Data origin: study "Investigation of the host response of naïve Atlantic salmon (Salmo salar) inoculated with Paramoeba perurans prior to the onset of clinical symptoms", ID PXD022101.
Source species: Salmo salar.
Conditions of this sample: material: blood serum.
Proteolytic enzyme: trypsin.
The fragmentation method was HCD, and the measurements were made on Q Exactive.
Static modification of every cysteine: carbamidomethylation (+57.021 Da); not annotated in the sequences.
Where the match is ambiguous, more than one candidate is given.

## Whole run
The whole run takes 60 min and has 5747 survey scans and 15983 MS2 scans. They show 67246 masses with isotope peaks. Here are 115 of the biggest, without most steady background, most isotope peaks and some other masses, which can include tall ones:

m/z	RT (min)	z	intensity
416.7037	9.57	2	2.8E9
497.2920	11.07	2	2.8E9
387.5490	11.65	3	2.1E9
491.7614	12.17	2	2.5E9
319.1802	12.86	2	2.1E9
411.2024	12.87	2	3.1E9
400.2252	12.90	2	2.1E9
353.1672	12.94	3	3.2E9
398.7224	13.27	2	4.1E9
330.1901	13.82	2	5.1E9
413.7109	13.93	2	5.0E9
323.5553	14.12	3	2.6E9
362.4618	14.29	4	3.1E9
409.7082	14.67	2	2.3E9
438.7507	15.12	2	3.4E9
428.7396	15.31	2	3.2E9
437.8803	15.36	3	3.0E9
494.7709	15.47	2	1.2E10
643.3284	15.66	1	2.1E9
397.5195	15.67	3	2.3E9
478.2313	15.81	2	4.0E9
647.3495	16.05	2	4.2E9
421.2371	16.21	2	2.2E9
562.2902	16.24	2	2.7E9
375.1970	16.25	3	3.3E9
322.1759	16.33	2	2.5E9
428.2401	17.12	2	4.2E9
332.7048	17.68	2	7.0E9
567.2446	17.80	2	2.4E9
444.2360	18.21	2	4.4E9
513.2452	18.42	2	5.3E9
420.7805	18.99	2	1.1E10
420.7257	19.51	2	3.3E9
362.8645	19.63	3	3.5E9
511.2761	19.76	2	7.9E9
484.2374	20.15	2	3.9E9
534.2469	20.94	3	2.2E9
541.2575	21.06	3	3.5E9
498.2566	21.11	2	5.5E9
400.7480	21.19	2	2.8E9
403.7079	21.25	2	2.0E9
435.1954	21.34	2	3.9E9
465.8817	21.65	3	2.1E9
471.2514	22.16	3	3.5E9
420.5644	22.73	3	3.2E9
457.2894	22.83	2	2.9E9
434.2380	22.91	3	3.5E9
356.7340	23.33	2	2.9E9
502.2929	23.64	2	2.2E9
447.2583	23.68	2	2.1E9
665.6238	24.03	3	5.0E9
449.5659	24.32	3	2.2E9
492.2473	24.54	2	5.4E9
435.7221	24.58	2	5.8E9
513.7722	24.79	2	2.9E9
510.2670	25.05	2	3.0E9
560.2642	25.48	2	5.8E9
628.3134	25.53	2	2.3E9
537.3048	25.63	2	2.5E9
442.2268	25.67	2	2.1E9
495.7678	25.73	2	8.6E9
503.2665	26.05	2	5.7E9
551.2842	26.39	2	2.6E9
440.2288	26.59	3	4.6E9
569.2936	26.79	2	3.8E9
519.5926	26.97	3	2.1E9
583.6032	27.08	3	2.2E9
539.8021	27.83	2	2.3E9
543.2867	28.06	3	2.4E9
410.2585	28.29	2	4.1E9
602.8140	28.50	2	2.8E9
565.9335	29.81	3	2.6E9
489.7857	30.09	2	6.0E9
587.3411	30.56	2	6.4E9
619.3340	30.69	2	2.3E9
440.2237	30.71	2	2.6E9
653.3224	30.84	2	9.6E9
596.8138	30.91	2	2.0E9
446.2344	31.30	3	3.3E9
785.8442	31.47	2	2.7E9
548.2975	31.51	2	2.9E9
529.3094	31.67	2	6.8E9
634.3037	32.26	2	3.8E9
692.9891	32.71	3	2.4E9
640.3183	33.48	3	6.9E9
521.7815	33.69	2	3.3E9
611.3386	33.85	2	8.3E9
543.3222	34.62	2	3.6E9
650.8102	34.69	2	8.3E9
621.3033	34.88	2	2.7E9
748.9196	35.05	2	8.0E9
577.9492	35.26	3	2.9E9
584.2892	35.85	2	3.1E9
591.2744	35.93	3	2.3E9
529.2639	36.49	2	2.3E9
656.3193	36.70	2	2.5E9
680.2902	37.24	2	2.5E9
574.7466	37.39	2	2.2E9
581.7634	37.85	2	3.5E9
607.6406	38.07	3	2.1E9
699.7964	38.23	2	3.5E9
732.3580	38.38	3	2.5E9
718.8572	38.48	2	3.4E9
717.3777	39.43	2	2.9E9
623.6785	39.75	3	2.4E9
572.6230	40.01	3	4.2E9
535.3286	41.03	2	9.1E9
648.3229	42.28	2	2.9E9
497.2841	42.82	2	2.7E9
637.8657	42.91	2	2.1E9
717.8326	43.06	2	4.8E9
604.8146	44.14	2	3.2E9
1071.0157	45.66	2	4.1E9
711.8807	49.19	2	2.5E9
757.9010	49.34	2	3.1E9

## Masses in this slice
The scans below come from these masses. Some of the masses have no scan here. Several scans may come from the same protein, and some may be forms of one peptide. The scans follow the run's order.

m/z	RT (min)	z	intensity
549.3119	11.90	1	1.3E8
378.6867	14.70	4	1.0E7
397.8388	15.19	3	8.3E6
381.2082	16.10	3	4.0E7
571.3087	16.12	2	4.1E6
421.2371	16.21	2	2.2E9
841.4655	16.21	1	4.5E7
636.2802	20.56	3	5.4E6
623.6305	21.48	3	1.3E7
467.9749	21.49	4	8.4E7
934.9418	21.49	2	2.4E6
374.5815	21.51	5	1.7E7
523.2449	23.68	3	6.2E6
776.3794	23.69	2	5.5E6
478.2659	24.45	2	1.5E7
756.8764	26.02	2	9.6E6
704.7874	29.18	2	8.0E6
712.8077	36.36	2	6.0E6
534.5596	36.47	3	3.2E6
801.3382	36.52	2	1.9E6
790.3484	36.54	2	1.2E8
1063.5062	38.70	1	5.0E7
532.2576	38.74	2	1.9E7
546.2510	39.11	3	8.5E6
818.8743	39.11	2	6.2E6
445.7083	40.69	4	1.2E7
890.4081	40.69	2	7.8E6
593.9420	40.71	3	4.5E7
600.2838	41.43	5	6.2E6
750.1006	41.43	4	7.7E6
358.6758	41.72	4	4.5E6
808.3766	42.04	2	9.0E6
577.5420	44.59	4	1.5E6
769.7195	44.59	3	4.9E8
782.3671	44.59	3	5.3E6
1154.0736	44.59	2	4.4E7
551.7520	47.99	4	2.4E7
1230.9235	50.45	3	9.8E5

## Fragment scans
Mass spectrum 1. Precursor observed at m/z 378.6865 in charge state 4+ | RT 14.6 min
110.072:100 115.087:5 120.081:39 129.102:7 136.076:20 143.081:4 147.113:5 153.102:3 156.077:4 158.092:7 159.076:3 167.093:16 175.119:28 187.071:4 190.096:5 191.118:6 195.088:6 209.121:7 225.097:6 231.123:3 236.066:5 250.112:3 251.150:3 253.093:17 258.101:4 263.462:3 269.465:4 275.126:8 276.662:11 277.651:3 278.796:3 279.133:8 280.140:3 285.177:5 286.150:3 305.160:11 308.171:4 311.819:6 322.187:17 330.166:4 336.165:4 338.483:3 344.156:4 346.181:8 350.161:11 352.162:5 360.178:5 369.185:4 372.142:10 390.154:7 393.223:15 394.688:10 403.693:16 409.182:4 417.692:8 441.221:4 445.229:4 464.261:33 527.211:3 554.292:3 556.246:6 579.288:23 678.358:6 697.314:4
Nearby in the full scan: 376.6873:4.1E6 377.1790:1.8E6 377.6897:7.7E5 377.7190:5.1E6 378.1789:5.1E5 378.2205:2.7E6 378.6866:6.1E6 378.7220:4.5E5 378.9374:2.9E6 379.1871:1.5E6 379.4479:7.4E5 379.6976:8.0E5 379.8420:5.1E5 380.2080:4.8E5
Suggested sequence: DHHHLGHVDAAFR [very high]
Source protein: Hemopexin (hpxb, A0A1S3MVQ2)
Marked peaks: imm. H (110.072), AA-CO internal (115.087), imm. F (120.081), AA internal (143.081), y1-NH3 (158.092), DA-CO internal (159.076), GH-CO internal (167.093), y1 (175.119), DA internal (187.071), GH internal (195.088), a2 (225.097), HL internal (251.150), b2 (253.093), HH internal (275.126), b7 3+ (278.796), y2-NH3 (305.160), HLG internal (308.171), b8 3+ (311.819), y2 (322.187), b9 3+ (350.161), HVD internal (352.162), b3-H2O (372.142), b3 (390.154), y3 (393.223), GHVD internal (409.182), b7 2+ (417.692), HHLG internal (445.229), y4 (464.261), b4 (527.211), y5 (579.288), y6 (678.358), b6 (697.314)

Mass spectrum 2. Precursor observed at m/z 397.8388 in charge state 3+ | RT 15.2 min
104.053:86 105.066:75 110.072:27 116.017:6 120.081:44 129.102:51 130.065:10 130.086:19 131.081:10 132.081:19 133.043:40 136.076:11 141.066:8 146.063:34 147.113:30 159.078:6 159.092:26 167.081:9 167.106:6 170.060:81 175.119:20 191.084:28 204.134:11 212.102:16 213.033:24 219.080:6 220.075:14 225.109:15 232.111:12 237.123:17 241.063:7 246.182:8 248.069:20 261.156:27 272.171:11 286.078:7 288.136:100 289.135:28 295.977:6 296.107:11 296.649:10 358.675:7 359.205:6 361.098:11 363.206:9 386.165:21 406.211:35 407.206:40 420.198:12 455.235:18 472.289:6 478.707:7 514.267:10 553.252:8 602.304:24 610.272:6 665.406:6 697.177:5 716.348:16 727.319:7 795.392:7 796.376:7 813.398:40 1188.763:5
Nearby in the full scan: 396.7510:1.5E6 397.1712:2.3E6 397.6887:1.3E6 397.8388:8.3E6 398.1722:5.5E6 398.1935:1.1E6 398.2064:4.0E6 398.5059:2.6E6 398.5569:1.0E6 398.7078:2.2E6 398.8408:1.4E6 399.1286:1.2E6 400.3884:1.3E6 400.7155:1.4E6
Suggested sequence: MSCPNFGHGGK [very high]
Source protein: Hemopexin (hpxb, A0A1S3MVQ2)
Marked peaks: imm. M (104.053), imm. H (110.072), imm. F (120.081), y1-H2O (129.102), y1-NH3 (130.086), y3 2+ (131.081), imm. C(cam) (133.043), y1 (147.113), a2 (191.084), y2 (204.134), b2 (219.080), y3 (261.156), y7 2+ (358.675), b3-H2O (361.098), y8 2+ (407.206), y5 (455.235), y9-NH3 2+ (478.707), PNFGH internal (553.252), y6 (602.304), PNFGHG internal (610.272), y7 (716.348), y8-NH3 (796.376), y8 (813.398)

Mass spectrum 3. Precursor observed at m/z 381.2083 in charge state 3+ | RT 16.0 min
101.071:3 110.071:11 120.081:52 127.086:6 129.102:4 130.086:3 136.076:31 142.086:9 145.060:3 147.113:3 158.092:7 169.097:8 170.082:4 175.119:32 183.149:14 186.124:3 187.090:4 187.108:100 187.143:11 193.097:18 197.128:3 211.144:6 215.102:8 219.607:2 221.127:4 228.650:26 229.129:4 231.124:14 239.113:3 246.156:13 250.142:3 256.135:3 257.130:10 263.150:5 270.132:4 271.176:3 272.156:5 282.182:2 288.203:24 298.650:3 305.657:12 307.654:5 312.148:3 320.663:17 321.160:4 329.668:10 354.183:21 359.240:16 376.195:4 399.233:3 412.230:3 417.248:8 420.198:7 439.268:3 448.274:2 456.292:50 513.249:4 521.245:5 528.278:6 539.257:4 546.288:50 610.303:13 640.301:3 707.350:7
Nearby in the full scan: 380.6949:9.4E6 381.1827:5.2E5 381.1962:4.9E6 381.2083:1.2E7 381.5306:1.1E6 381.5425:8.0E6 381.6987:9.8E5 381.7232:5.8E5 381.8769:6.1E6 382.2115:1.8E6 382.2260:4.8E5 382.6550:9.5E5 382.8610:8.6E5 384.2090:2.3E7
Suggested sequence: DGKHTFPIAR [very high]
Source protein: Hemopexin (hpxb, A0A1S3MVQ2)
Marked peaks: imm. H (110.071), imm. F (120.081), a2 (145.060), y1-NH3 (158.092), y1 (175.119), b4 2+ (219.607), y4 2+ (228.650), y2-NH3 (229.129), y2 (246.156), b5 2+ (270.132), PIA internal (282.182), y3 (359.240), y7-H2O 2+ (412.230), b4-H2O (420.198), y4-NH3 (439.268), y4 (456.292), b5-H2O (521.245), b5 (539.257)

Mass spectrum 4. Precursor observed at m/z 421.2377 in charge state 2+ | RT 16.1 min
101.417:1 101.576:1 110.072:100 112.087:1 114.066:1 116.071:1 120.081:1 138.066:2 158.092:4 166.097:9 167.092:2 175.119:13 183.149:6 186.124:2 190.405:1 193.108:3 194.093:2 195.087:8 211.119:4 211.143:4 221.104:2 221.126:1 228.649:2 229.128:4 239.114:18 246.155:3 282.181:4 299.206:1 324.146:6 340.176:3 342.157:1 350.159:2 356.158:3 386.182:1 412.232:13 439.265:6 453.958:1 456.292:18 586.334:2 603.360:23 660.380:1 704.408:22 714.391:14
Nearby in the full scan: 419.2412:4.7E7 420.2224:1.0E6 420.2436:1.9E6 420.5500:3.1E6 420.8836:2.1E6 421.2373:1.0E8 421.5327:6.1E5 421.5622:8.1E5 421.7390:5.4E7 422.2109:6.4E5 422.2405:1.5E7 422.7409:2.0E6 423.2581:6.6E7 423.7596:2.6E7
Compared with scan 3, this peptide measures about 300.14 Da lighter. Recurring here: scan 3's y1, y2, y4 and y4 2+. Shifted by that mass: scan 3's b5 to 239.114 (b2 here).
Suggested sequence: HTFPIAR [very high]
Source protein: Hemopexin (hpxb, A0A1S3MVQ2)
Marked peaks: imm. H (110.072), imm. R-NH3 (112.087), imm. F (120.081), y1-NH3 (158.092), y1 (175.119), PI-CO internal (183.149), a2 (211.119), PI internal (211.143), b2-H2O (221.104), y4 2+ (228.649), y2-NH3 (229.128), b2 (239.114), y2 (246.155), PIA internal (282.181), b3 (386.182), parent-H2O 2+ (412.232), y4-NH3 (439.265), y4 (456.292), y5-NH3 (586.334), y5 (603.360), y6 (704.408)

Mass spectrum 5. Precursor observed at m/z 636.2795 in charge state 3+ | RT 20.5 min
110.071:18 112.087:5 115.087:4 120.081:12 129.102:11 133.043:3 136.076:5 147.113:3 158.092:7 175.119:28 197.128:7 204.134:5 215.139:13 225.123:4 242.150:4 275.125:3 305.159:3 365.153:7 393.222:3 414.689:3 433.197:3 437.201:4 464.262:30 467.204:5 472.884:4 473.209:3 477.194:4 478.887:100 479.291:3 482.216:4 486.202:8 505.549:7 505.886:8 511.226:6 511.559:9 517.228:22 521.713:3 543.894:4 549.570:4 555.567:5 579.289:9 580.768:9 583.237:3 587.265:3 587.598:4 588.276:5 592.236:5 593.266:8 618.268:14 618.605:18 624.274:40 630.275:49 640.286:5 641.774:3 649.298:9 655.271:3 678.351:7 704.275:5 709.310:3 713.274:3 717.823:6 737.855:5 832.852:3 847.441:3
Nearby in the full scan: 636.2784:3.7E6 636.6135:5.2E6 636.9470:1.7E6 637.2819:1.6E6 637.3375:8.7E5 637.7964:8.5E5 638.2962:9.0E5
Suggested sequence: unassigned

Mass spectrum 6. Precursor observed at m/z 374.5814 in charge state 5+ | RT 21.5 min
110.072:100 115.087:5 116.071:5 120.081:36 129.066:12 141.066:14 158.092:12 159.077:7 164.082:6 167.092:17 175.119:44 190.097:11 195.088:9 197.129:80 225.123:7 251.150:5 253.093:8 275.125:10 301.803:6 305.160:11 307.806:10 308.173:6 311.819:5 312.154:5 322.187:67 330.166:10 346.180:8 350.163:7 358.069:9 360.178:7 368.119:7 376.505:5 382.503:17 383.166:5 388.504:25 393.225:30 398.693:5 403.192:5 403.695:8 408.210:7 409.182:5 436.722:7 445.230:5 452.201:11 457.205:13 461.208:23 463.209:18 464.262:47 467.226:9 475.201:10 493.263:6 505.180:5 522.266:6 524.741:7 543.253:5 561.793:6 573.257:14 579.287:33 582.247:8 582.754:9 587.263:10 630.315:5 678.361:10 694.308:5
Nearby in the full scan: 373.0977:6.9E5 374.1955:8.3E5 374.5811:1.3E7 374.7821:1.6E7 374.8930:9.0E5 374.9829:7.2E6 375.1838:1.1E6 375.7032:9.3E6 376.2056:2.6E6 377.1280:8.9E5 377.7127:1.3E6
Against scan 1, this peptide measures about 357.15 Da heavier. Shared peaks include that scan's y1, y2, y3, y4, y5 and y6.
Suggested sequence: ELDDHHHLGHVDAAFR [very high]
Source protein: Hemopexin (hpxb, A0A1S3MVQ2)
Marked peaks: imm. H (110.072), imm. F (120.081), y1-NH3 (158.092), GH-CO internal (167.092), y1 (175.119), GH internal (195.088), b2-H2O (225.123), HL internal (251.150), DH internal (253.093), HH internal (275.125), y2-NH3 (305.160), HLG internal (308.173), y2 (322.187), a3 (330.166), DDH internal (368.119), y3 (393.225), y7 2+ (408.210), GHVD internal (409.182), y8 2+ (436.722), HHLG internal (445.230), y4 (464.262), y9 2+ (493.263), DDHH internal (505.180), y10 2+ (561.793), y5 (579.287), b10-H2O 2+ (587.263), y6 (678.361), b12-H2O 2+ (694.308)

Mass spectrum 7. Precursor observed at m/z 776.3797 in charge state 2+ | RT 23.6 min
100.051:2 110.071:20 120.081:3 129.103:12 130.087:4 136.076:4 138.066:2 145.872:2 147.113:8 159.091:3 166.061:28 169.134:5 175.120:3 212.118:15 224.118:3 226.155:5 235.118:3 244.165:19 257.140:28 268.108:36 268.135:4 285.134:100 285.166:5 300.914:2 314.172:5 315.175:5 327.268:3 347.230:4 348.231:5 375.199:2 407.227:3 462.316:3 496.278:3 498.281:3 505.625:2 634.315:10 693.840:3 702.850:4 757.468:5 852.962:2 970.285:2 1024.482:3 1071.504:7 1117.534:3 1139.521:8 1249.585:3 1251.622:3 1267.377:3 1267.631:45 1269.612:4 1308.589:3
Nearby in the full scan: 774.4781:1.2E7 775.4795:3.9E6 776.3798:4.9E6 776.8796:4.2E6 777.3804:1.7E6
Suggested sequence: FHPVSGEVNGVYPK plus a sodium ion in place of a proton (+21.982 Da), site not determined [low]
Source protein: Hemopexin (hpxb, A0A1S3MVQ2), if the peptide is right
Marked peaks: imm. H (110.071), imm. F (120.081), y1-H2O (129.103), y1-NH3 (130.087), imm. Y (136.076), y1 (147.113), y2-H2O (226.155), HP internal (235.118), y2 (244.165), a2 (257.140), b2 (285.134), y3 (407.227), y12 2+ (634.315), y13-H2O 2+ (693.840), y13 2+ (702.850), y10 (1071.504), y12 (1267.631), b12 (1308.589)

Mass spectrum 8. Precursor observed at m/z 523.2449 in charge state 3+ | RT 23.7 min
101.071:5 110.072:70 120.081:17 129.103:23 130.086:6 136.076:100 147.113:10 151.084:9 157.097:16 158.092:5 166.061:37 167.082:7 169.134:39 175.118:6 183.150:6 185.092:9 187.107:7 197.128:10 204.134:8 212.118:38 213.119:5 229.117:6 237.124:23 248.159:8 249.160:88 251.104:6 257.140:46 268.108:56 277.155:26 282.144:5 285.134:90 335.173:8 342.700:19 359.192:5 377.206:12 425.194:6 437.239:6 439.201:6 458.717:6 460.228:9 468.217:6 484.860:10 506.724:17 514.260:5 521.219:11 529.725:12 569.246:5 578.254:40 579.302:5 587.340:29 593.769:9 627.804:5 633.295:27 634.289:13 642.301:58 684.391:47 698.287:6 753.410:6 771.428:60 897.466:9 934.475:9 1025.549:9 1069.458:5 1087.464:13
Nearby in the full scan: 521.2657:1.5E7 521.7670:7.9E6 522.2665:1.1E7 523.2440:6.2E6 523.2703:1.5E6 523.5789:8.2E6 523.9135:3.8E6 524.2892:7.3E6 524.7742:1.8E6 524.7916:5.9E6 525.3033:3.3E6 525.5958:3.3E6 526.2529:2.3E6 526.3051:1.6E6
Suggested sequence: FHPVSGEVNGVYPK plus a calcium ion in place of two protons (+37.947 Da), site not determined [very low]
Source protein: Hemopexin (hpxb, A0A1S3MVQ2), if the peptide is right
Marked peaks: imm. H (110.072), imm. F (120.081), y1-H2O (129.103), y1-NH3 (130.086), imm. Y (136.076), y1 (147.113), a2 (257.140), b2 (285.134), y11 2+ (593.769), y12-H2O 2+ (633.295), y12 2+ (642.301), y10-H2O (1069.458), y10 (1087.464)

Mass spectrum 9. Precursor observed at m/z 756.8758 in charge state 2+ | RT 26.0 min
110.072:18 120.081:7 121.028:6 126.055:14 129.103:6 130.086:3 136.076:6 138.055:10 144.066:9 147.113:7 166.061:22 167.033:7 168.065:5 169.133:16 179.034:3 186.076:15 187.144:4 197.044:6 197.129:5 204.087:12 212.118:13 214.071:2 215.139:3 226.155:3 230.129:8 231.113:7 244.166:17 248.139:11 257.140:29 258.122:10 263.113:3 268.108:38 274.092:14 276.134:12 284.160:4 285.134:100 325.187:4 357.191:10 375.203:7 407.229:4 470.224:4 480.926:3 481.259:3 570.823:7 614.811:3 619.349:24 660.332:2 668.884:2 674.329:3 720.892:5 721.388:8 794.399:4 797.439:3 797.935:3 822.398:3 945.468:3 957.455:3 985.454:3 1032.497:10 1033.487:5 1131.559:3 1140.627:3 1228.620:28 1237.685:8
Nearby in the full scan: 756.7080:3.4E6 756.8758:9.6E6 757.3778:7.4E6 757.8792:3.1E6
Suggested sequence: FHPVSGEVN(-nh3)GVYPK [moderate]
Source protein: Hemopexin (hpxb, A0A1S3MVQ2), if the peptide is right
Marked peaks: imm. H (110.072), imm. F (120.081), y1-H2O (129.103), y1-NH3 (130.086), imm. Y (136.076), y1 (147.113), y2-H2O (226.155), y2 (244.166), a2 (257.140), PVS internal (284.160), b2 (285.134), y3 (407.229), PVSGE internal (470.224), b4 (481.259), y12 2+ (614.811), y6 (660.332), y9 (945.468), y10 (1032.497), y11 (1131.559), y12 (1228.620)

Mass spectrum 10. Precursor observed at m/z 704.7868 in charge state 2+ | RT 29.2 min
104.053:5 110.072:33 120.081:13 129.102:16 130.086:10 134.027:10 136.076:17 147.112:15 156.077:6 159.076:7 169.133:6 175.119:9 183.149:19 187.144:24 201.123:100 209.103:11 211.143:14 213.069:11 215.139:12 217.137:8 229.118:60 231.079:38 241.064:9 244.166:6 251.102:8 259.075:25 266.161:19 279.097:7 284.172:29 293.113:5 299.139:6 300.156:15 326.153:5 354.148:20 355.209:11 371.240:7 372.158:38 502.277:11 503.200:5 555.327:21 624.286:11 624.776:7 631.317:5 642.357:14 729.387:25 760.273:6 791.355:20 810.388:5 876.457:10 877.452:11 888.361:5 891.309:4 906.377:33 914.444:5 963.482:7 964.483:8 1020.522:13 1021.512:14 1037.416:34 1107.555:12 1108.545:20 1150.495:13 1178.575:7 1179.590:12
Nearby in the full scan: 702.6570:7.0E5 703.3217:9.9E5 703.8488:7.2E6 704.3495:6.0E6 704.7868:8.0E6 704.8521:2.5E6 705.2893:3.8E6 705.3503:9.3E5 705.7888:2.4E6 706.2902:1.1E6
Suggested sequence: unassigned
Several fragments fit a peptide of similar m/z: DIASGSFSSPSPVR (2+), giving y1 (175.119), b2 (229.118), b3 (300.156), y3 (371.240), y5 (555.327), y6 (642.357), y7 (729.387), y8 (876.457), y12 (1178.575)

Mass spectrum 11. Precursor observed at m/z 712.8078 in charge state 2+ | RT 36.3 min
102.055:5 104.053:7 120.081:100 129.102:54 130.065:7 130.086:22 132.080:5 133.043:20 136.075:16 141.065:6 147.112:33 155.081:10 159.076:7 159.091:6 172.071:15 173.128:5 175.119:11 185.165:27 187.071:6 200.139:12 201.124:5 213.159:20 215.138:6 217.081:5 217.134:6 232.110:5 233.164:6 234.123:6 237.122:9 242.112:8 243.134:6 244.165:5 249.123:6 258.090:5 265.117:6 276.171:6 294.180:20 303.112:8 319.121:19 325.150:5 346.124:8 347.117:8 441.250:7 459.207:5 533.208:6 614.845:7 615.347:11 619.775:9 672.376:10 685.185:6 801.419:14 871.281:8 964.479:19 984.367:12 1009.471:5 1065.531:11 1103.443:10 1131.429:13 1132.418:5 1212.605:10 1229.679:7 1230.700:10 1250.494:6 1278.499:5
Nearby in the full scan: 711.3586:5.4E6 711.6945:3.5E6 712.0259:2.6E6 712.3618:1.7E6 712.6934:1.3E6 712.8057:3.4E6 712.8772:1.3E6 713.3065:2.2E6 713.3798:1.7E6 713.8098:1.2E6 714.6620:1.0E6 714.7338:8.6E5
Suggested sequence: GECNSDSVLFFK, carrying a sodium ion in place of a proton (+21.982 Da) at an undetermined site [high]
Source protein: Hemopexin (hpxb, A0A1S3MVQ2)
Marked peaks: imm. E (102.055), imm. F (120.081), y1-H2O (129.102), y1-NH3 (130.086), imm. C(cam) (133.043), y1 (147.112), a2 (159.076), b2 (187.071), y2-H2O (276.171), y2 (294.180), y3 (441.250), y10 2+ (619.775), b6 (685.185), b8 (871.281), y8 (964.479), b9 (984.367), a10 (1103.443), b10 (1131.429), b11 (1278.499)

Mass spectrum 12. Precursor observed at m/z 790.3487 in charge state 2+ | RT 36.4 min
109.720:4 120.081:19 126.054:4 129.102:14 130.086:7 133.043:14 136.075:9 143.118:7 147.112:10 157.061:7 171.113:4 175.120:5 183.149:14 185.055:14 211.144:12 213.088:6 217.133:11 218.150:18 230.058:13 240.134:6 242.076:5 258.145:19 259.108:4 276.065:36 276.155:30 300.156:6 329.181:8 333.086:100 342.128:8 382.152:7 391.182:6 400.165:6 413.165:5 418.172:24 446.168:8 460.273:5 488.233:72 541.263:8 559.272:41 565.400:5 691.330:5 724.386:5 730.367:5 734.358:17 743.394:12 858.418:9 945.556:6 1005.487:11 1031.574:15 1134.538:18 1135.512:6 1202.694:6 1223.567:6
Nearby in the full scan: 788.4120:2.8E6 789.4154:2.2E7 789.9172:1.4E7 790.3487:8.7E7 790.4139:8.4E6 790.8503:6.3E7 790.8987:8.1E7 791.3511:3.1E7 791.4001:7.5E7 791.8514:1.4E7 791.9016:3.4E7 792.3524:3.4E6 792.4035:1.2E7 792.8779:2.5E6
Suggested sequence: CDGIEFDAIAPDEK [very high]
Source protein: Hemopexin (hpxb, A0A1S3MVQ2)
Marked peaks: imm. F (120.081), y1-H2O (129.102), y1-NH3 (130.086), a1 (133.043), GI-CO internal (143.118), y1 (147.112), GI internal (171.113), PD internal (213.088), y2-H2O (258.145), b2 (276.065), y2 (276.155), GIE internal (300.156), b3 (333.086), PDE internal (342.128), y3 (391.182), APDE internal (413.165), a4 (418.172), b4 (446.168), y4 (488.233), y5-H2O (541.263), y5 (559.272), y7 (743.394), y8 (858.418), y9 (1005.487), y10 (1134.538)

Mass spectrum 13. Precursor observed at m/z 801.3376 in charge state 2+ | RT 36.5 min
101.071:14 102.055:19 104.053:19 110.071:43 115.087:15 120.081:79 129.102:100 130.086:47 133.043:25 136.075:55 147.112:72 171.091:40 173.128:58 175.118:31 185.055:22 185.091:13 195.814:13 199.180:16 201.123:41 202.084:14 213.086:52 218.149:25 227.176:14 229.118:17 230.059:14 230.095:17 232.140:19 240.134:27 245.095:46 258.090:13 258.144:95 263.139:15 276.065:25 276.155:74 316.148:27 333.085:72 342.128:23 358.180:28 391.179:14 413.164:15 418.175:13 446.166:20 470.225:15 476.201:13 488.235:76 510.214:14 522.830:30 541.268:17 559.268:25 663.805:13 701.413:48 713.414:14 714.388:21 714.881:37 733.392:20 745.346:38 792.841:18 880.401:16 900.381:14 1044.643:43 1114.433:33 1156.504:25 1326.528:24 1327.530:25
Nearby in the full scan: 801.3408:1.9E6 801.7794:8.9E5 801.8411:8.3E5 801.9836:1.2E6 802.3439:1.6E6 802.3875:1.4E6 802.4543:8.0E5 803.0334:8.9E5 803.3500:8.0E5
Compared with scan 12, this peptide measures about 21.98 Da heavier. Shared peaks include that scan's b2, b3, b4, y1, y2, y3, y4 and y5. Shifted by that mass: scan 12's y8 to 880.401, y10 to 1156.504.
Suggested sequence: CDGIEFDAIAPDEK, carrying a sodium ion in place of a proton (+21.982 Da) at an undetermined site [high]
Source protein: Hemopexin (hpxb, A0A1S3MVQ2)
Marked peaks: imm. E (102.055), imm. F (120.081), y1-H2O (129.102), y1-NH3 (130.086), a1 (133.043), y1 (147.112), y2-H2O (258.144), b2 (276.065), y2 (276.155), b3 (333.085), PDE internal (342.128), y3 (391.179), APDE internal (413.164), a4 (418.175), b4 (446.166), y4-H2O (470.225), y4 (488.235), y5-H2O (541.268), y5 (559.268), y12 2+ (663.805), parent-NH3 2+ (792.841), y8 (880.401), b10 (1114.433), y10 (1156.504), b12 (1326.528), b12 iso1 (1327.530)

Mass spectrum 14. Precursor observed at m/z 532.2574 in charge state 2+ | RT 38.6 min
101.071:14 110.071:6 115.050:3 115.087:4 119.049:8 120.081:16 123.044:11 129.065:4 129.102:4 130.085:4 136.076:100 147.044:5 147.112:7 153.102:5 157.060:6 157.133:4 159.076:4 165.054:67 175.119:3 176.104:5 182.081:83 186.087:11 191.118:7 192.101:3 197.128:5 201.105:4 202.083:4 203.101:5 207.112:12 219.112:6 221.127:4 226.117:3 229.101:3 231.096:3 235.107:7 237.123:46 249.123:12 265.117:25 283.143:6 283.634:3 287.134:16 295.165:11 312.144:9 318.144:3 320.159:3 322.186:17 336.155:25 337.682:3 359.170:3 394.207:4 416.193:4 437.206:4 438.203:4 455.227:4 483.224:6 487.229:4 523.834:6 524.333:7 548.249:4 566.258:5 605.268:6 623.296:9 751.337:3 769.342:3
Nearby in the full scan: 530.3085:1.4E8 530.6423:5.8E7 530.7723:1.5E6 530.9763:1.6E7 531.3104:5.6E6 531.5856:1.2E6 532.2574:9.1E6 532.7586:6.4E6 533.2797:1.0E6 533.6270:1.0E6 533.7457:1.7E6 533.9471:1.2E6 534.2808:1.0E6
Suggested sequence: TYAFTGQIY [very high]
Source protein: Hemopexin (hpxb, A0A1S3MVQ2)
Marked peaks: imm. Q (101.071), imm. F (120.081), imm. Y (136.076), TG internal (159.076), y1 (182.081), GQ internal (186.087), AF-CO internal (191.118), YA-CO internal (207.112), AF internal (219.112), FT-CO internal (221.127), YA internal (235.107), a2 (237.123), FT internal (249.123), b2 (265.117), TGQ internal (287.134), y2 (295.165), b3-H2O (318.144), AFT internal (320.159), b3 (336.155), a4 (455.227), b4 (483.224), b5-H2O (566.258), b7-H2O (751.337), b7 (769.342)

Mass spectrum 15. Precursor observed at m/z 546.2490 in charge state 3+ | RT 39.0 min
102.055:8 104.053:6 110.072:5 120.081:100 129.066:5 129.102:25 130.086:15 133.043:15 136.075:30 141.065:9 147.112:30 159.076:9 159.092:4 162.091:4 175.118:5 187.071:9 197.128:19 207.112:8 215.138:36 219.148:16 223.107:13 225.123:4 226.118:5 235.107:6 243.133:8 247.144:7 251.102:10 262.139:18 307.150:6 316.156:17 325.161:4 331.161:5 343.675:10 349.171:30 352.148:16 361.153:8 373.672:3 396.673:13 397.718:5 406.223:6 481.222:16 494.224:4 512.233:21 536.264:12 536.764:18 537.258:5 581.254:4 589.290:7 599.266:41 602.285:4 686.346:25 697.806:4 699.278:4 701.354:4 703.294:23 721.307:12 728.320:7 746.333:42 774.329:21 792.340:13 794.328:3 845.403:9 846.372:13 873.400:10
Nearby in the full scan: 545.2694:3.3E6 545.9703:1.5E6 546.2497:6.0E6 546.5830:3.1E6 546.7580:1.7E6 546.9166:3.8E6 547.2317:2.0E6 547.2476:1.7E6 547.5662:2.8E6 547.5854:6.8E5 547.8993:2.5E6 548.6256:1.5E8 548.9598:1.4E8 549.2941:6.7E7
Suggested sequence: ELANGVDAVFSYSDK with a sodium ion in place of a proton (+21.982 Da); the site is not settled [high]
Source protein: Hemopexin (hpxb, A0A1S3MVQ2)
Marked peaks: a1 (102.055), imm. F (120.081), y1-H2O (129.102), y1-NH3 (130.086), imm. Y (136.075), y1 (147.112), FS-CO internal (207.112), a2 (215.138), VF-CO internal (219.148), SY-CO internal (223.107), b2-H2O (225.123), FS internal (235.107), b2 (243.133), VF internal (247.144), SY internal (251.102), y2 (262.139), y3-H2O (331.161), y3 (349.171), y6 2+ (373.672), y4-H2O (494.224), y4 (512.233), y5-H2O (581.254), y5 (599.266), y13 2+ (697.806), b7-H2O (703.294), b7 (721.307), y6-H2O (728.320), y6 (746.333), b8-H2O (774.329), b8 (792.340), y7 (845.403), b9-H2O (873.400)

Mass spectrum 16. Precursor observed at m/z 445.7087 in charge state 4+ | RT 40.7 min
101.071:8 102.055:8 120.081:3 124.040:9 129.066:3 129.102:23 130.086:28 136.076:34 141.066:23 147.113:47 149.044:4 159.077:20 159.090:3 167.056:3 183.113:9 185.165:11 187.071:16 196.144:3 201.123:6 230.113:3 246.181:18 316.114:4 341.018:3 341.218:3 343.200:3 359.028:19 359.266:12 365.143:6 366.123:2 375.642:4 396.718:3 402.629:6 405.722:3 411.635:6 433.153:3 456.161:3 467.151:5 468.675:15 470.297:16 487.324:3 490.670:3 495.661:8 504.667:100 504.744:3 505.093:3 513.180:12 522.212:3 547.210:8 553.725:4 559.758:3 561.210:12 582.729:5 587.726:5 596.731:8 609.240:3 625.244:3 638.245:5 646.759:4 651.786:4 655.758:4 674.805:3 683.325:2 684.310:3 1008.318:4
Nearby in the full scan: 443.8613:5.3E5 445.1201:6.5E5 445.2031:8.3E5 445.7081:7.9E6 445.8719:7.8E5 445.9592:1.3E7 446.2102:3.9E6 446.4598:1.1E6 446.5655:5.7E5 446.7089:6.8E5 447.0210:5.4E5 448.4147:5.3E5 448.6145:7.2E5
Suggested sequence: GEEVYNYDIATQLVK and a calcium ion in place of two protons (+37.947 Da), position not fixed by the fragments [high]
Source protein: Hemopexin (hpxb, A0A1S3MVQ2)
Marked peaks: imm. Q (101.071), imm. E (102.055), y1-H2O (129.102), y1-NH3 (130.086), imm. Y (136.076), y1 (147.113), a2 (159.077), b2 (187.071), y2 (246.181), b3 (316.114), QLV internal (341.218), TQL internal (343.200), y3 (359.266), y4-NH3 (470.297), y4 (487.324), y11-NH3 2+ (674.805), y11 2+ (683.325), b8 (1008.318)

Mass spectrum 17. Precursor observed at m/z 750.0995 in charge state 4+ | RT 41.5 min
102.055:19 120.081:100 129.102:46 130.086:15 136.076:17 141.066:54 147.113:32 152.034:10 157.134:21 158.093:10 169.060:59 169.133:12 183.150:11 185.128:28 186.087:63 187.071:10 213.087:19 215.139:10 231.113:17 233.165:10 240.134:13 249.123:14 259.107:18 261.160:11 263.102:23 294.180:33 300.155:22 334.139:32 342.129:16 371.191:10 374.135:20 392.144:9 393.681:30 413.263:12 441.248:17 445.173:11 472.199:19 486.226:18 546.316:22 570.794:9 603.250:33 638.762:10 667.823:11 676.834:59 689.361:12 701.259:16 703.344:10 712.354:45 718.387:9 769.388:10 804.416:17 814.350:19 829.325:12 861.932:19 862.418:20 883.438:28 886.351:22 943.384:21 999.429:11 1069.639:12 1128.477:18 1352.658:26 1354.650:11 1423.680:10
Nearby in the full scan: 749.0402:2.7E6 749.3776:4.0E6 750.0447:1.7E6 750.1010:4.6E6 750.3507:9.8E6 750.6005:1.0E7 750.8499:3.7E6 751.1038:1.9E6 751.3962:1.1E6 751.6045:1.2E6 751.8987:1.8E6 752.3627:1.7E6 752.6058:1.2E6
Suggested sequence: ANPDRCDGIEFDAIAPDEKGHTFFFK [very high]
Source protein: Hemopexin (hpxb, A0A1S3MVQ2)
Marked peaks: imm. E (102.055), imm. F (120.081), y1-H2O (129.102), y1-NH3 (130.086), y1 (147.113), AI-CO internal (157.134), a2 (158.093), b2-NH3 (169.060), AI internal (185.128), b2 (186.087), DA internal (187.071), PD internal (213.087), TF-H2O internal (231.113), TF internal (249.123), FD internal (263.102), y2 (294.180), GIE internal (300.155), FDA internal (334.139), PDE internal (342.129), DAIA internal (371.191), EFD-H2O internal (374.135), EFD internal (392.144), y3 (441.248), y9 2+ (570.794), y11-H2O 2+ (667.823), y11 2+ (676.834), y5 (689.361), y12-H2O 2+ (703.344), y12 2+ (712.354), y14 2+ (804.416), b15-H2O 2+ (814.350), b7 (829.325), y15 2+ (861.932), y7 (883.438), b8 (886.351), b9 (999.429), b10 (1128.477), y11 (1352.658), y12 (1423.680)

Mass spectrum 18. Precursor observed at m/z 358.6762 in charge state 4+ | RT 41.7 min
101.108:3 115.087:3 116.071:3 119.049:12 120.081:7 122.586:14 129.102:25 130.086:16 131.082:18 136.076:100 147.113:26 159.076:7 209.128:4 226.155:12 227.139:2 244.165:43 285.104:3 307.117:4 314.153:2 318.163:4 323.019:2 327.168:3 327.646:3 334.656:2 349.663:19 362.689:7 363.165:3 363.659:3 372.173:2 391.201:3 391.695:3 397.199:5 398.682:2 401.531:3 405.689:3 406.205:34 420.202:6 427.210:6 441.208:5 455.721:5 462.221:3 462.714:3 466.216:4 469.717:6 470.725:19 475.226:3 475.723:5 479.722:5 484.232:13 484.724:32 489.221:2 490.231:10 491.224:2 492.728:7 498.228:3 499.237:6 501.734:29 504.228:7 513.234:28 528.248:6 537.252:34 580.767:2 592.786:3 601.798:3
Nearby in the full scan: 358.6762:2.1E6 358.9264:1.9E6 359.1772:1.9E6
Suggested sequence: SAAPFTLIEGYPK with a calcium ion in place of two protons (+37.947 Da) (unlocalised) [high]
Source protein: Hemopexin (hpxb, A0A1S3MVQ2)
Marked peaks: imm. K (101.108), imm. F (120.081), y2 2+ (122.586), y1-H2O (129.102), y1-NH3 (130.086), a2 (131.082), imm. Y (136.076), y1 (147.113), b2 (159.076), y2-H2O (226.155), y2-NH3 (227.139), y2 (244.165), y5-H2O 2+ (307.117), b4 (327.168), y6-H2O 2+ (363.659), y7-H2O 2+ (420.202), y8-H2O 2+ (470.725), y10-H2O 2+ (592.786), y10 2+ (601.798)

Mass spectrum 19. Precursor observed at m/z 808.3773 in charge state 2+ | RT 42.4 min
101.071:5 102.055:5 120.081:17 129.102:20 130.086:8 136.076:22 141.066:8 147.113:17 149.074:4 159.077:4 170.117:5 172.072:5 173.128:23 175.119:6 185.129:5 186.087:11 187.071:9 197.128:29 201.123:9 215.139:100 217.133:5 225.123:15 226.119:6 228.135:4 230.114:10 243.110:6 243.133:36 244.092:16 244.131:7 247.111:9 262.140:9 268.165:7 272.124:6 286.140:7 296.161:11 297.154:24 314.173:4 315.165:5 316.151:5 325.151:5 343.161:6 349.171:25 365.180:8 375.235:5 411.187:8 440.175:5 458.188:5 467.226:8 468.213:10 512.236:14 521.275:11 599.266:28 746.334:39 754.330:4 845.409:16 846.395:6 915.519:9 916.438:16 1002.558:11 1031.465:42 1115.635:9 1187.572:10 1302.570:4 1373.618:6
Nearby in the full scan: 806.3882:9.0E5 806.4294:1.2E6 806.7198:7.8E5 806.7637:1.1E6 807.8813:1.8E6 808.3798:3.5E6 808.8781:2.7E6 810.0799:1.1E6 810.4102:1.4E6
Compared with scan 15, this peptide measures about 20.99 Da lighter. The peaks in common include scan 15's b2, y1, y2, y3, y4, y5, y6 and y7.
Suggested sequence: ELAN(deam)GVDAVFSYSDK [very high]
Source protein: Hemopexin (hpxb, A0A1S3MVQ2)
Marked peaks: a1 (102.055), imm. F (120.081), y1-H2O (129.102), y1-NH3 (130.086), imm. Y (136.076), y1 (147.113), AN(deam)-CO internal (159.077), LA internal (185.129), AN(deam) internal (187.071), a2 (215.139), b2-H2O (225.123), b2 (243.133), AN(deam)G internal (244.092), y2-H2O (244.131), y2 (262.140), N(deam)GV internal (272.124), VDA internal (286.140), b3-H2O (296.161), b3 (314.173), AN(deam)GV internal (343.161), y3 (349.171), b4-H2O (411.187), b5-H2O (468.213), y4 (512.236), y5 (599.266), y6 (746.334), b8-NH3 (754.330), y7 (845.409), y8 (916.438), y9 (1031.465), y11 (1187.572), y12 (1302.570), y13 (1373.618)

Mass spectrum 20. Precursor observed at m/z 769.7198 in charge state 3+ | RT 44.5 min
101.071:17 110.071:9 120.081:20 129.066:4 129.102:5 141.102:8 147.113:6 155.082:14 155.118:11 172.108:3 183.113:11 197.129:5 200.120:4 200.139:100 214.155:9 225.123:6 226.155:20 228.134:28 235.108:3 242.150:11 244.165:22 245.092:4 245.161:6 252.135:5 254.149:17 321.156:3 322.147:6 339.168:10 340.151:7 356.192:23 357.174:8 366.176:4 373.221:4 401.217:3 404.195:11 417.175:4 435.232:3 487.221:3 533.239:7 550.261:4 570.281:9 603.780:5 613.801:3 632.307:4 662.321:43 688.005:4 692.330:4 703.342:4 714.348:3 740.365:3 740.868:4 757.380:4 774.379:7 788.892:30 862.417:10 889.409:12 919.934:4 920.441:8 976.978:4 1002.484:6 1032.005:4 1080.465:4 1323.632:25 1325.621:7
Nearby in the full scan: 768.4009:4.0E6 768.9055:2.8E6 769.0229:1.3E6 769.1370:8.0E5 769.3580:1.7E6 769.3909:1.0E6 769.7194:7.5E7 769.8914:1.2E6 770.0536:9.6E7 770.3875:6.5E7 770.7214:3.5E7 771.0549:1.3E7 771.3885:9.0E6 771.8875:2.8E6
Suggested sequence: NIQLDFPGVPSHLDAAVECPK [very high]
Source protein: Hemopexin (hpxb, A0A1S3MVQ2)
Marked peaks: imm. Q (101.071), imm. H (110.071), imm. F (120.081), y1-H2O (129.102), y1 (147.113), PG internal (155.082), VP internal (197.129), a2 (200.139), IQ-CO internal (214.155), y2-H2O (226.155), b2 (228.134), IQ internal (242.150), y2 (244.165), PGV internal (254.149), b3-NH3 (339.168), b3 (356.192), QLD internal (357.174), HLD internal (366.176), FPGV internal (401.217), y3 (404.195), DFPG internal (417.175), PSHL internal (435.232), y4 (533.239), PSHLD internal (550.261), y10 2+ (570.281), y11 2+ (613.801), y5 (632.307), y12 2+ (662.321), y6 (703.342), b6-NH3 (714.348), y14 2+ (740.365), y14 2+ iso1 (740.868), y7 (774.379), y15 2+ (788.892), y16 2+ (862.417), y8 (889.409), y17 2+ (919.934), y17 2+ iso1 (920.441), y9 (1002.484), y19-NH3 2+ (1032.005), y12 (1323.632)

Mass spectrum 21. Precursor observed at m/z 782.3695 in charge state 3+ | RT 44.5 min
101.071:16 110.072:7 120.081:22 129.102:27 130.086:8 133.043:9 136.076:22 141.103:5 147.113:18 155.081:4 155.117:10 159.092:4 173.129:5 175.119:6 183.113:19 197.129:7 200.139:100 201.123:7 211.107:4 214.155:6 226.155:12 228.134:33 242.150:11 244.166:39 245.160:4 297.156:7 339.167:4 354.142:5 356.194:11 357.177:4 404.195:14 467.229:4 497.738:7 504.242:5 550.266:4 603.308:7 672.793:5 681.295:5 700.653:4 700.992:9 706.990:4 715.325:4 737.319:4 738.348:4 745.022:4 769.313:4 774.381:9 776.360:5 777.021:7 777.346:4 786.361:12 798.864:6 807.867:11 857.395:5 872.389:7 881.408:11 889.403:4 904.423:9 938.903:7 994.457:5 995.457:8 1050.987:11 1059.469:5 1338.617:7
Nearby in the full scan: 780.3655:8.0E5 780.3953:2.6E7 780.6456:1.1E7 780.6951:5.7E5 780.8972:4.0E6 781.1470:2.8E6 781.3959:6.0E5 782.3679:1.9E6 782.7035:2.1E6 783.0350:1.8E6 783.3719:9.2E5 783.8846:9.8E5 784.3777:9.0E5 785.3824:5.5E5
Suggested sequence: no peptide assigned

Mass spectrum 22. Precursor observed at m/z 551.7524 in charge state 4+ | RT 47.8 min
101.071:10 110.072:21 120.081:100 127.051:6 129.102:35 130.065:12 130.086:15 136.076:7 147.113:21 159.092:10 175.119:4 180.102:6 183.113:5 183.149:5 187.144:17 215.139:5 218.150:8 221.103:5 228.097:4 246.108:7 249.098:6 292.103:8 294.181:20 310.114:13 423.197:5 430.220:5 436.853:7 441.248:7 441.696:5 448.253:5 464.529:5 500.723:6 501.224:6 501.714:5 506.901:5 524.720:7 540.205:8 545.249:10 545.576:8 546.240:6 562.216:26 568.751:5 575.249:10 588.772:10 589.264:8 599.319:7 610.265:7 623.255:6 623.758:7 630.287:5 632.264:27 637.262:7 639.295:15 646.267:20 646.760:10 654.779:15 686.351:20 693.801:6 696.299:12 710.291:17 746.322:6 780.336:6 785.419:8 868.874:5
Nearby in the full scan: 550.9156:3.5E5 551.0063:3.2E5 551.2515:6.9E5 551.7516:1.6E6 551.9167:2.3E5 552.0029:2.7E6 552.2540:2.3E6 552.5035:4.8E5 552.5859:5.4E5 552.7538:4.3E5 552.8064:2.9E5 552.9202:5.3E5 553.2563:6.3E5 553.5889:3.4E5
Suggested sequence: unidentified

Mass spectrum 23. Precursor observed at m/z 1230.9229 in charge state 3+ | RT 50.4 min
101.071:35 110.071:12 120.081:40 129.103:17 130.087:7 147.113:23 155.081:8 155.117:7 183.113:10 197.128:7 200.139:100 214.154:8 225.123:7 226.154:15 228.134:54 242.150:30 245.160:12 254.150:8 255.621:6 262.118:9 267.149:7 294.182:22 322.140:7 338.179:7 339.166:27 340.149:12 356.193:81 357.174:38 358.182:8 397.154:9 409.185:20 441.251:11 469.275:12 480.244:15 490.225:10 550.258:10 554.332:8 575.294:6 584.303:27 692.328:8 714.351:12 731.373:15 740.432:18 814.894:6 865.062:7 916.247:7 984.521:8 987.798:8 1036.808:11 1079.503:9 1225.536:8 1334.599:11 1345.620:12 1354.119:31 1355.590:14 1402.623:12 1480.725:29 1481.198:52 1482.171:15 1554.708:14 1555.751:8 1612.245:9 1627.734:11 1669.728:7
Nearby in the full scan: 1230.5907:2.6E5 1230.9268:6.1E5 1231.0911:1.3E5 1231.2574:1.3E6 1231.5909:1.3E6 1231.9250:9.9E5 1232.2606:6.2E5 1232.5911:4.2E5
Compared with scan 20, this peptide measures about 1383.61 Da heavier. Shared peaks include that scan's b2, b3 and y1. Shifted by that mass, divided by the ion's charge: scan 20's y12 2+ to 1354.119 (y24 2+ here), y15 2+ to 1480.725 (y27 2+ here).
Suggested sequence: NIQLDFPGVPSHLDAAVECPKGECNSDSVLFFK [high]
Source protein: Hemopexin (hpxb, A0A1S3MVQ2)
Marked peaks: imm. Q (101.071), imm. H (110.071), imm. F (120.081), y1-H2O (129.103), y1-NH3 (130.087), y1 (147.113), PG internal (155.081), VP internal (197.128), a2 (200.139), IQ-CO internal (214.154), PK internal (226.154), b2 (228.134), IQ internal (242.150), PGV internal (254.150), y2 (294.182), b3-H2O (338.179), b3-NH3 (339.166), b3 (356.193), QLD internal (357.174), y3 (441.251), b4 (469.275), y4 (554.332), PGVPSH internal (575.294), b5 (584.303), b6-NH3 (714.351), b6 (731.373), y6 (740.432), b9 (984.521), y19 2+ (1079.503), y11 (1345.620), y24 2+ (1354.119), y12 (1402.623), y27 2+ (1480.725)

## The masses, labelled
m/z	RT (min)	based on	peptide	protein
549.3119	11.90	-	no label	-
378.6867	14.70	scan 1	DHHHLGHVDAAFR	hpxb
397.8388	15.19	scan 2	MSCPNFGHGGK	hpxb
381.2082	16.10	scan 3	DGKHTFPIAR	hpxb
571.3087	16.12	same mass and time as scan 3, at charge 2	DGKHTFPIAR	hpxb
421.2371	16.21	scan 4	HTFPIAR	hpxb
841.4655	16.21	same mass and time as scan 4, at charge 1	HTFPIAR	hpxb
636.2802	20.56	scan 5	no label	-
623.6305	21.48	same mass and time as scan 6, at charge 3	ELDDHHHLGHVDAAFR	hpxb
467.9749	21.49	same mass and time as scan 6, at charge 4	ELDDHHHLGHVDAAFR	hpxb
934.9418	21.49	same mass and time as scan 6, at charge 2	ELDDHHHLGHVDAAFR	hpxb
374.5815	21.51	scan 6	ELDDHHHLGHVDAAFR	hpxb
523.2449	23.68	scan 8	FHPVSGEVNGVYPK with a calcium ion in place of two protons (+37.947 Da) (unlocalised) (only a guess)	hpxb, if the peptide is right
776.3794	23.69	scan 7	FHPVSGEVNGVYPK and a sodium ion in place of a proton (+21.982 Da), position not fixed by the fragments (only a guess)	hpxb, if the peptide is right
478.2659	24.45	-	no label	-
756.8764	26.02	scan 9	FHPVSGEVN(-nh3)GVYPK (uncertain)	hpxb, if the peptide is right
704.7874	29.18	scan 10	no label	-
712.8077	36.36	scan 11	GECNSDSVLFFK with a sodium ion in place of a proton (+21.982 Da); the site is not settled	hpxb
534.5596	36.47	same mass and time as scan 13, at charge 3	CDGIEFDAIAPDEK, carrying a sodium ion in place of a proton (+21.982 Da) at an undetermined site	hpxb
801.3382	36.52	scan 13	CDGIEFDAIAPDEK, carrying a sodium ion in place of a proton (+21.982 Da) at an undetermined site	hpxb
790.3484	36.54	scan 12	CDGIEFDAIAPDEK	hpxb
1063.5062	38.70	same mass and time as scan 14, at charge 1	TYAFTGQIY	hpxb
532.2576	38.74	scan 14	TYAFTGQIY	hpxb
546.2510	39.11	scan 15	ELANGVDAVFSYSDK, carrying a sodium ion in place of a proton (+21.982 Da) at an undetermined site	hpxb
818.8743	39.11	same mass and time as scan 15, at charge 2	ELANGVDAVFSYSDK + a sodium ion in place of a proton (+21.982 Da) (site open)	hpxb
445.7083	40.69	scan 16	GEEVYNYDIATQLVK, carrying a calcium ion in place of two protons (+37.947 Da) at an undetermined site	hpxb
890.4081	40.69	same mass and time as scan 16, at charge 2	GEEVYNYDIATQLVK, carrying a calcium ion in place of two protons (+37.947 Da) at an undetermined site	hpxb
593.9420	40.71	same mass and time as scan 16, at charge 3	GEEVYNYDIATQLVK and a calcium ion in place of two protons (+37.947 Da), position not fixed by the fragments	hpxb
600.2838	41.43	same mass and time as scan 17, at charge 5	ANPDRCDGIEFDAIAPDEKGHTFFFK	hpxb
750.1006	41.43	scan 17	ANPDRCDGIEFDAIAPDEKGHTFFFK	hpxb
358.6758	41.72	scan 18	SAAPFTLIEGYPK and a calcium ion in place of two protons (+37.947 Da), position not fixed by the fragments	hpxb
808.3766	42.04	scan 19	ELAN(deam)GVDAVFSYSDK	hpxb
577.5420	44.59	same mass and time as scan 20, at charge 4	NIQLDFPGVPSHLDAAVECPK	hpxb
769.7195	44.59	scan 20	NIQLDFPGVPSHLDAAVECPK	hpxb
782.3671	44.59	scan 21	no label	-
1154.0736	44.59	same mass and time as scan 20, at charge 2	NIQLDFPGVPSHLDAAVECPK	hpxb
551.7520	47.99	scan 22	no label	-
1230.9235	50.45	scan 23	NIQLDFPGVPSHLDAAVECPKGECNSDSVLFFK	hpxb

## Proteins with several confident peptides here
- Scans 1, 2, 3, 4, 6, 11, 12, 13, 14, 15, 16, 17, 18, 19, 20 and 23: 14 peptides of Hemopexin (hpxb, A0A1S3MVQ2). These scans cover residues 43-68, 89-104, 140-187, 238-248, 268-276, 284-293, 297-311 and 325-337 of its 440 residues. Scans 7, 8 and 9 may belong here too.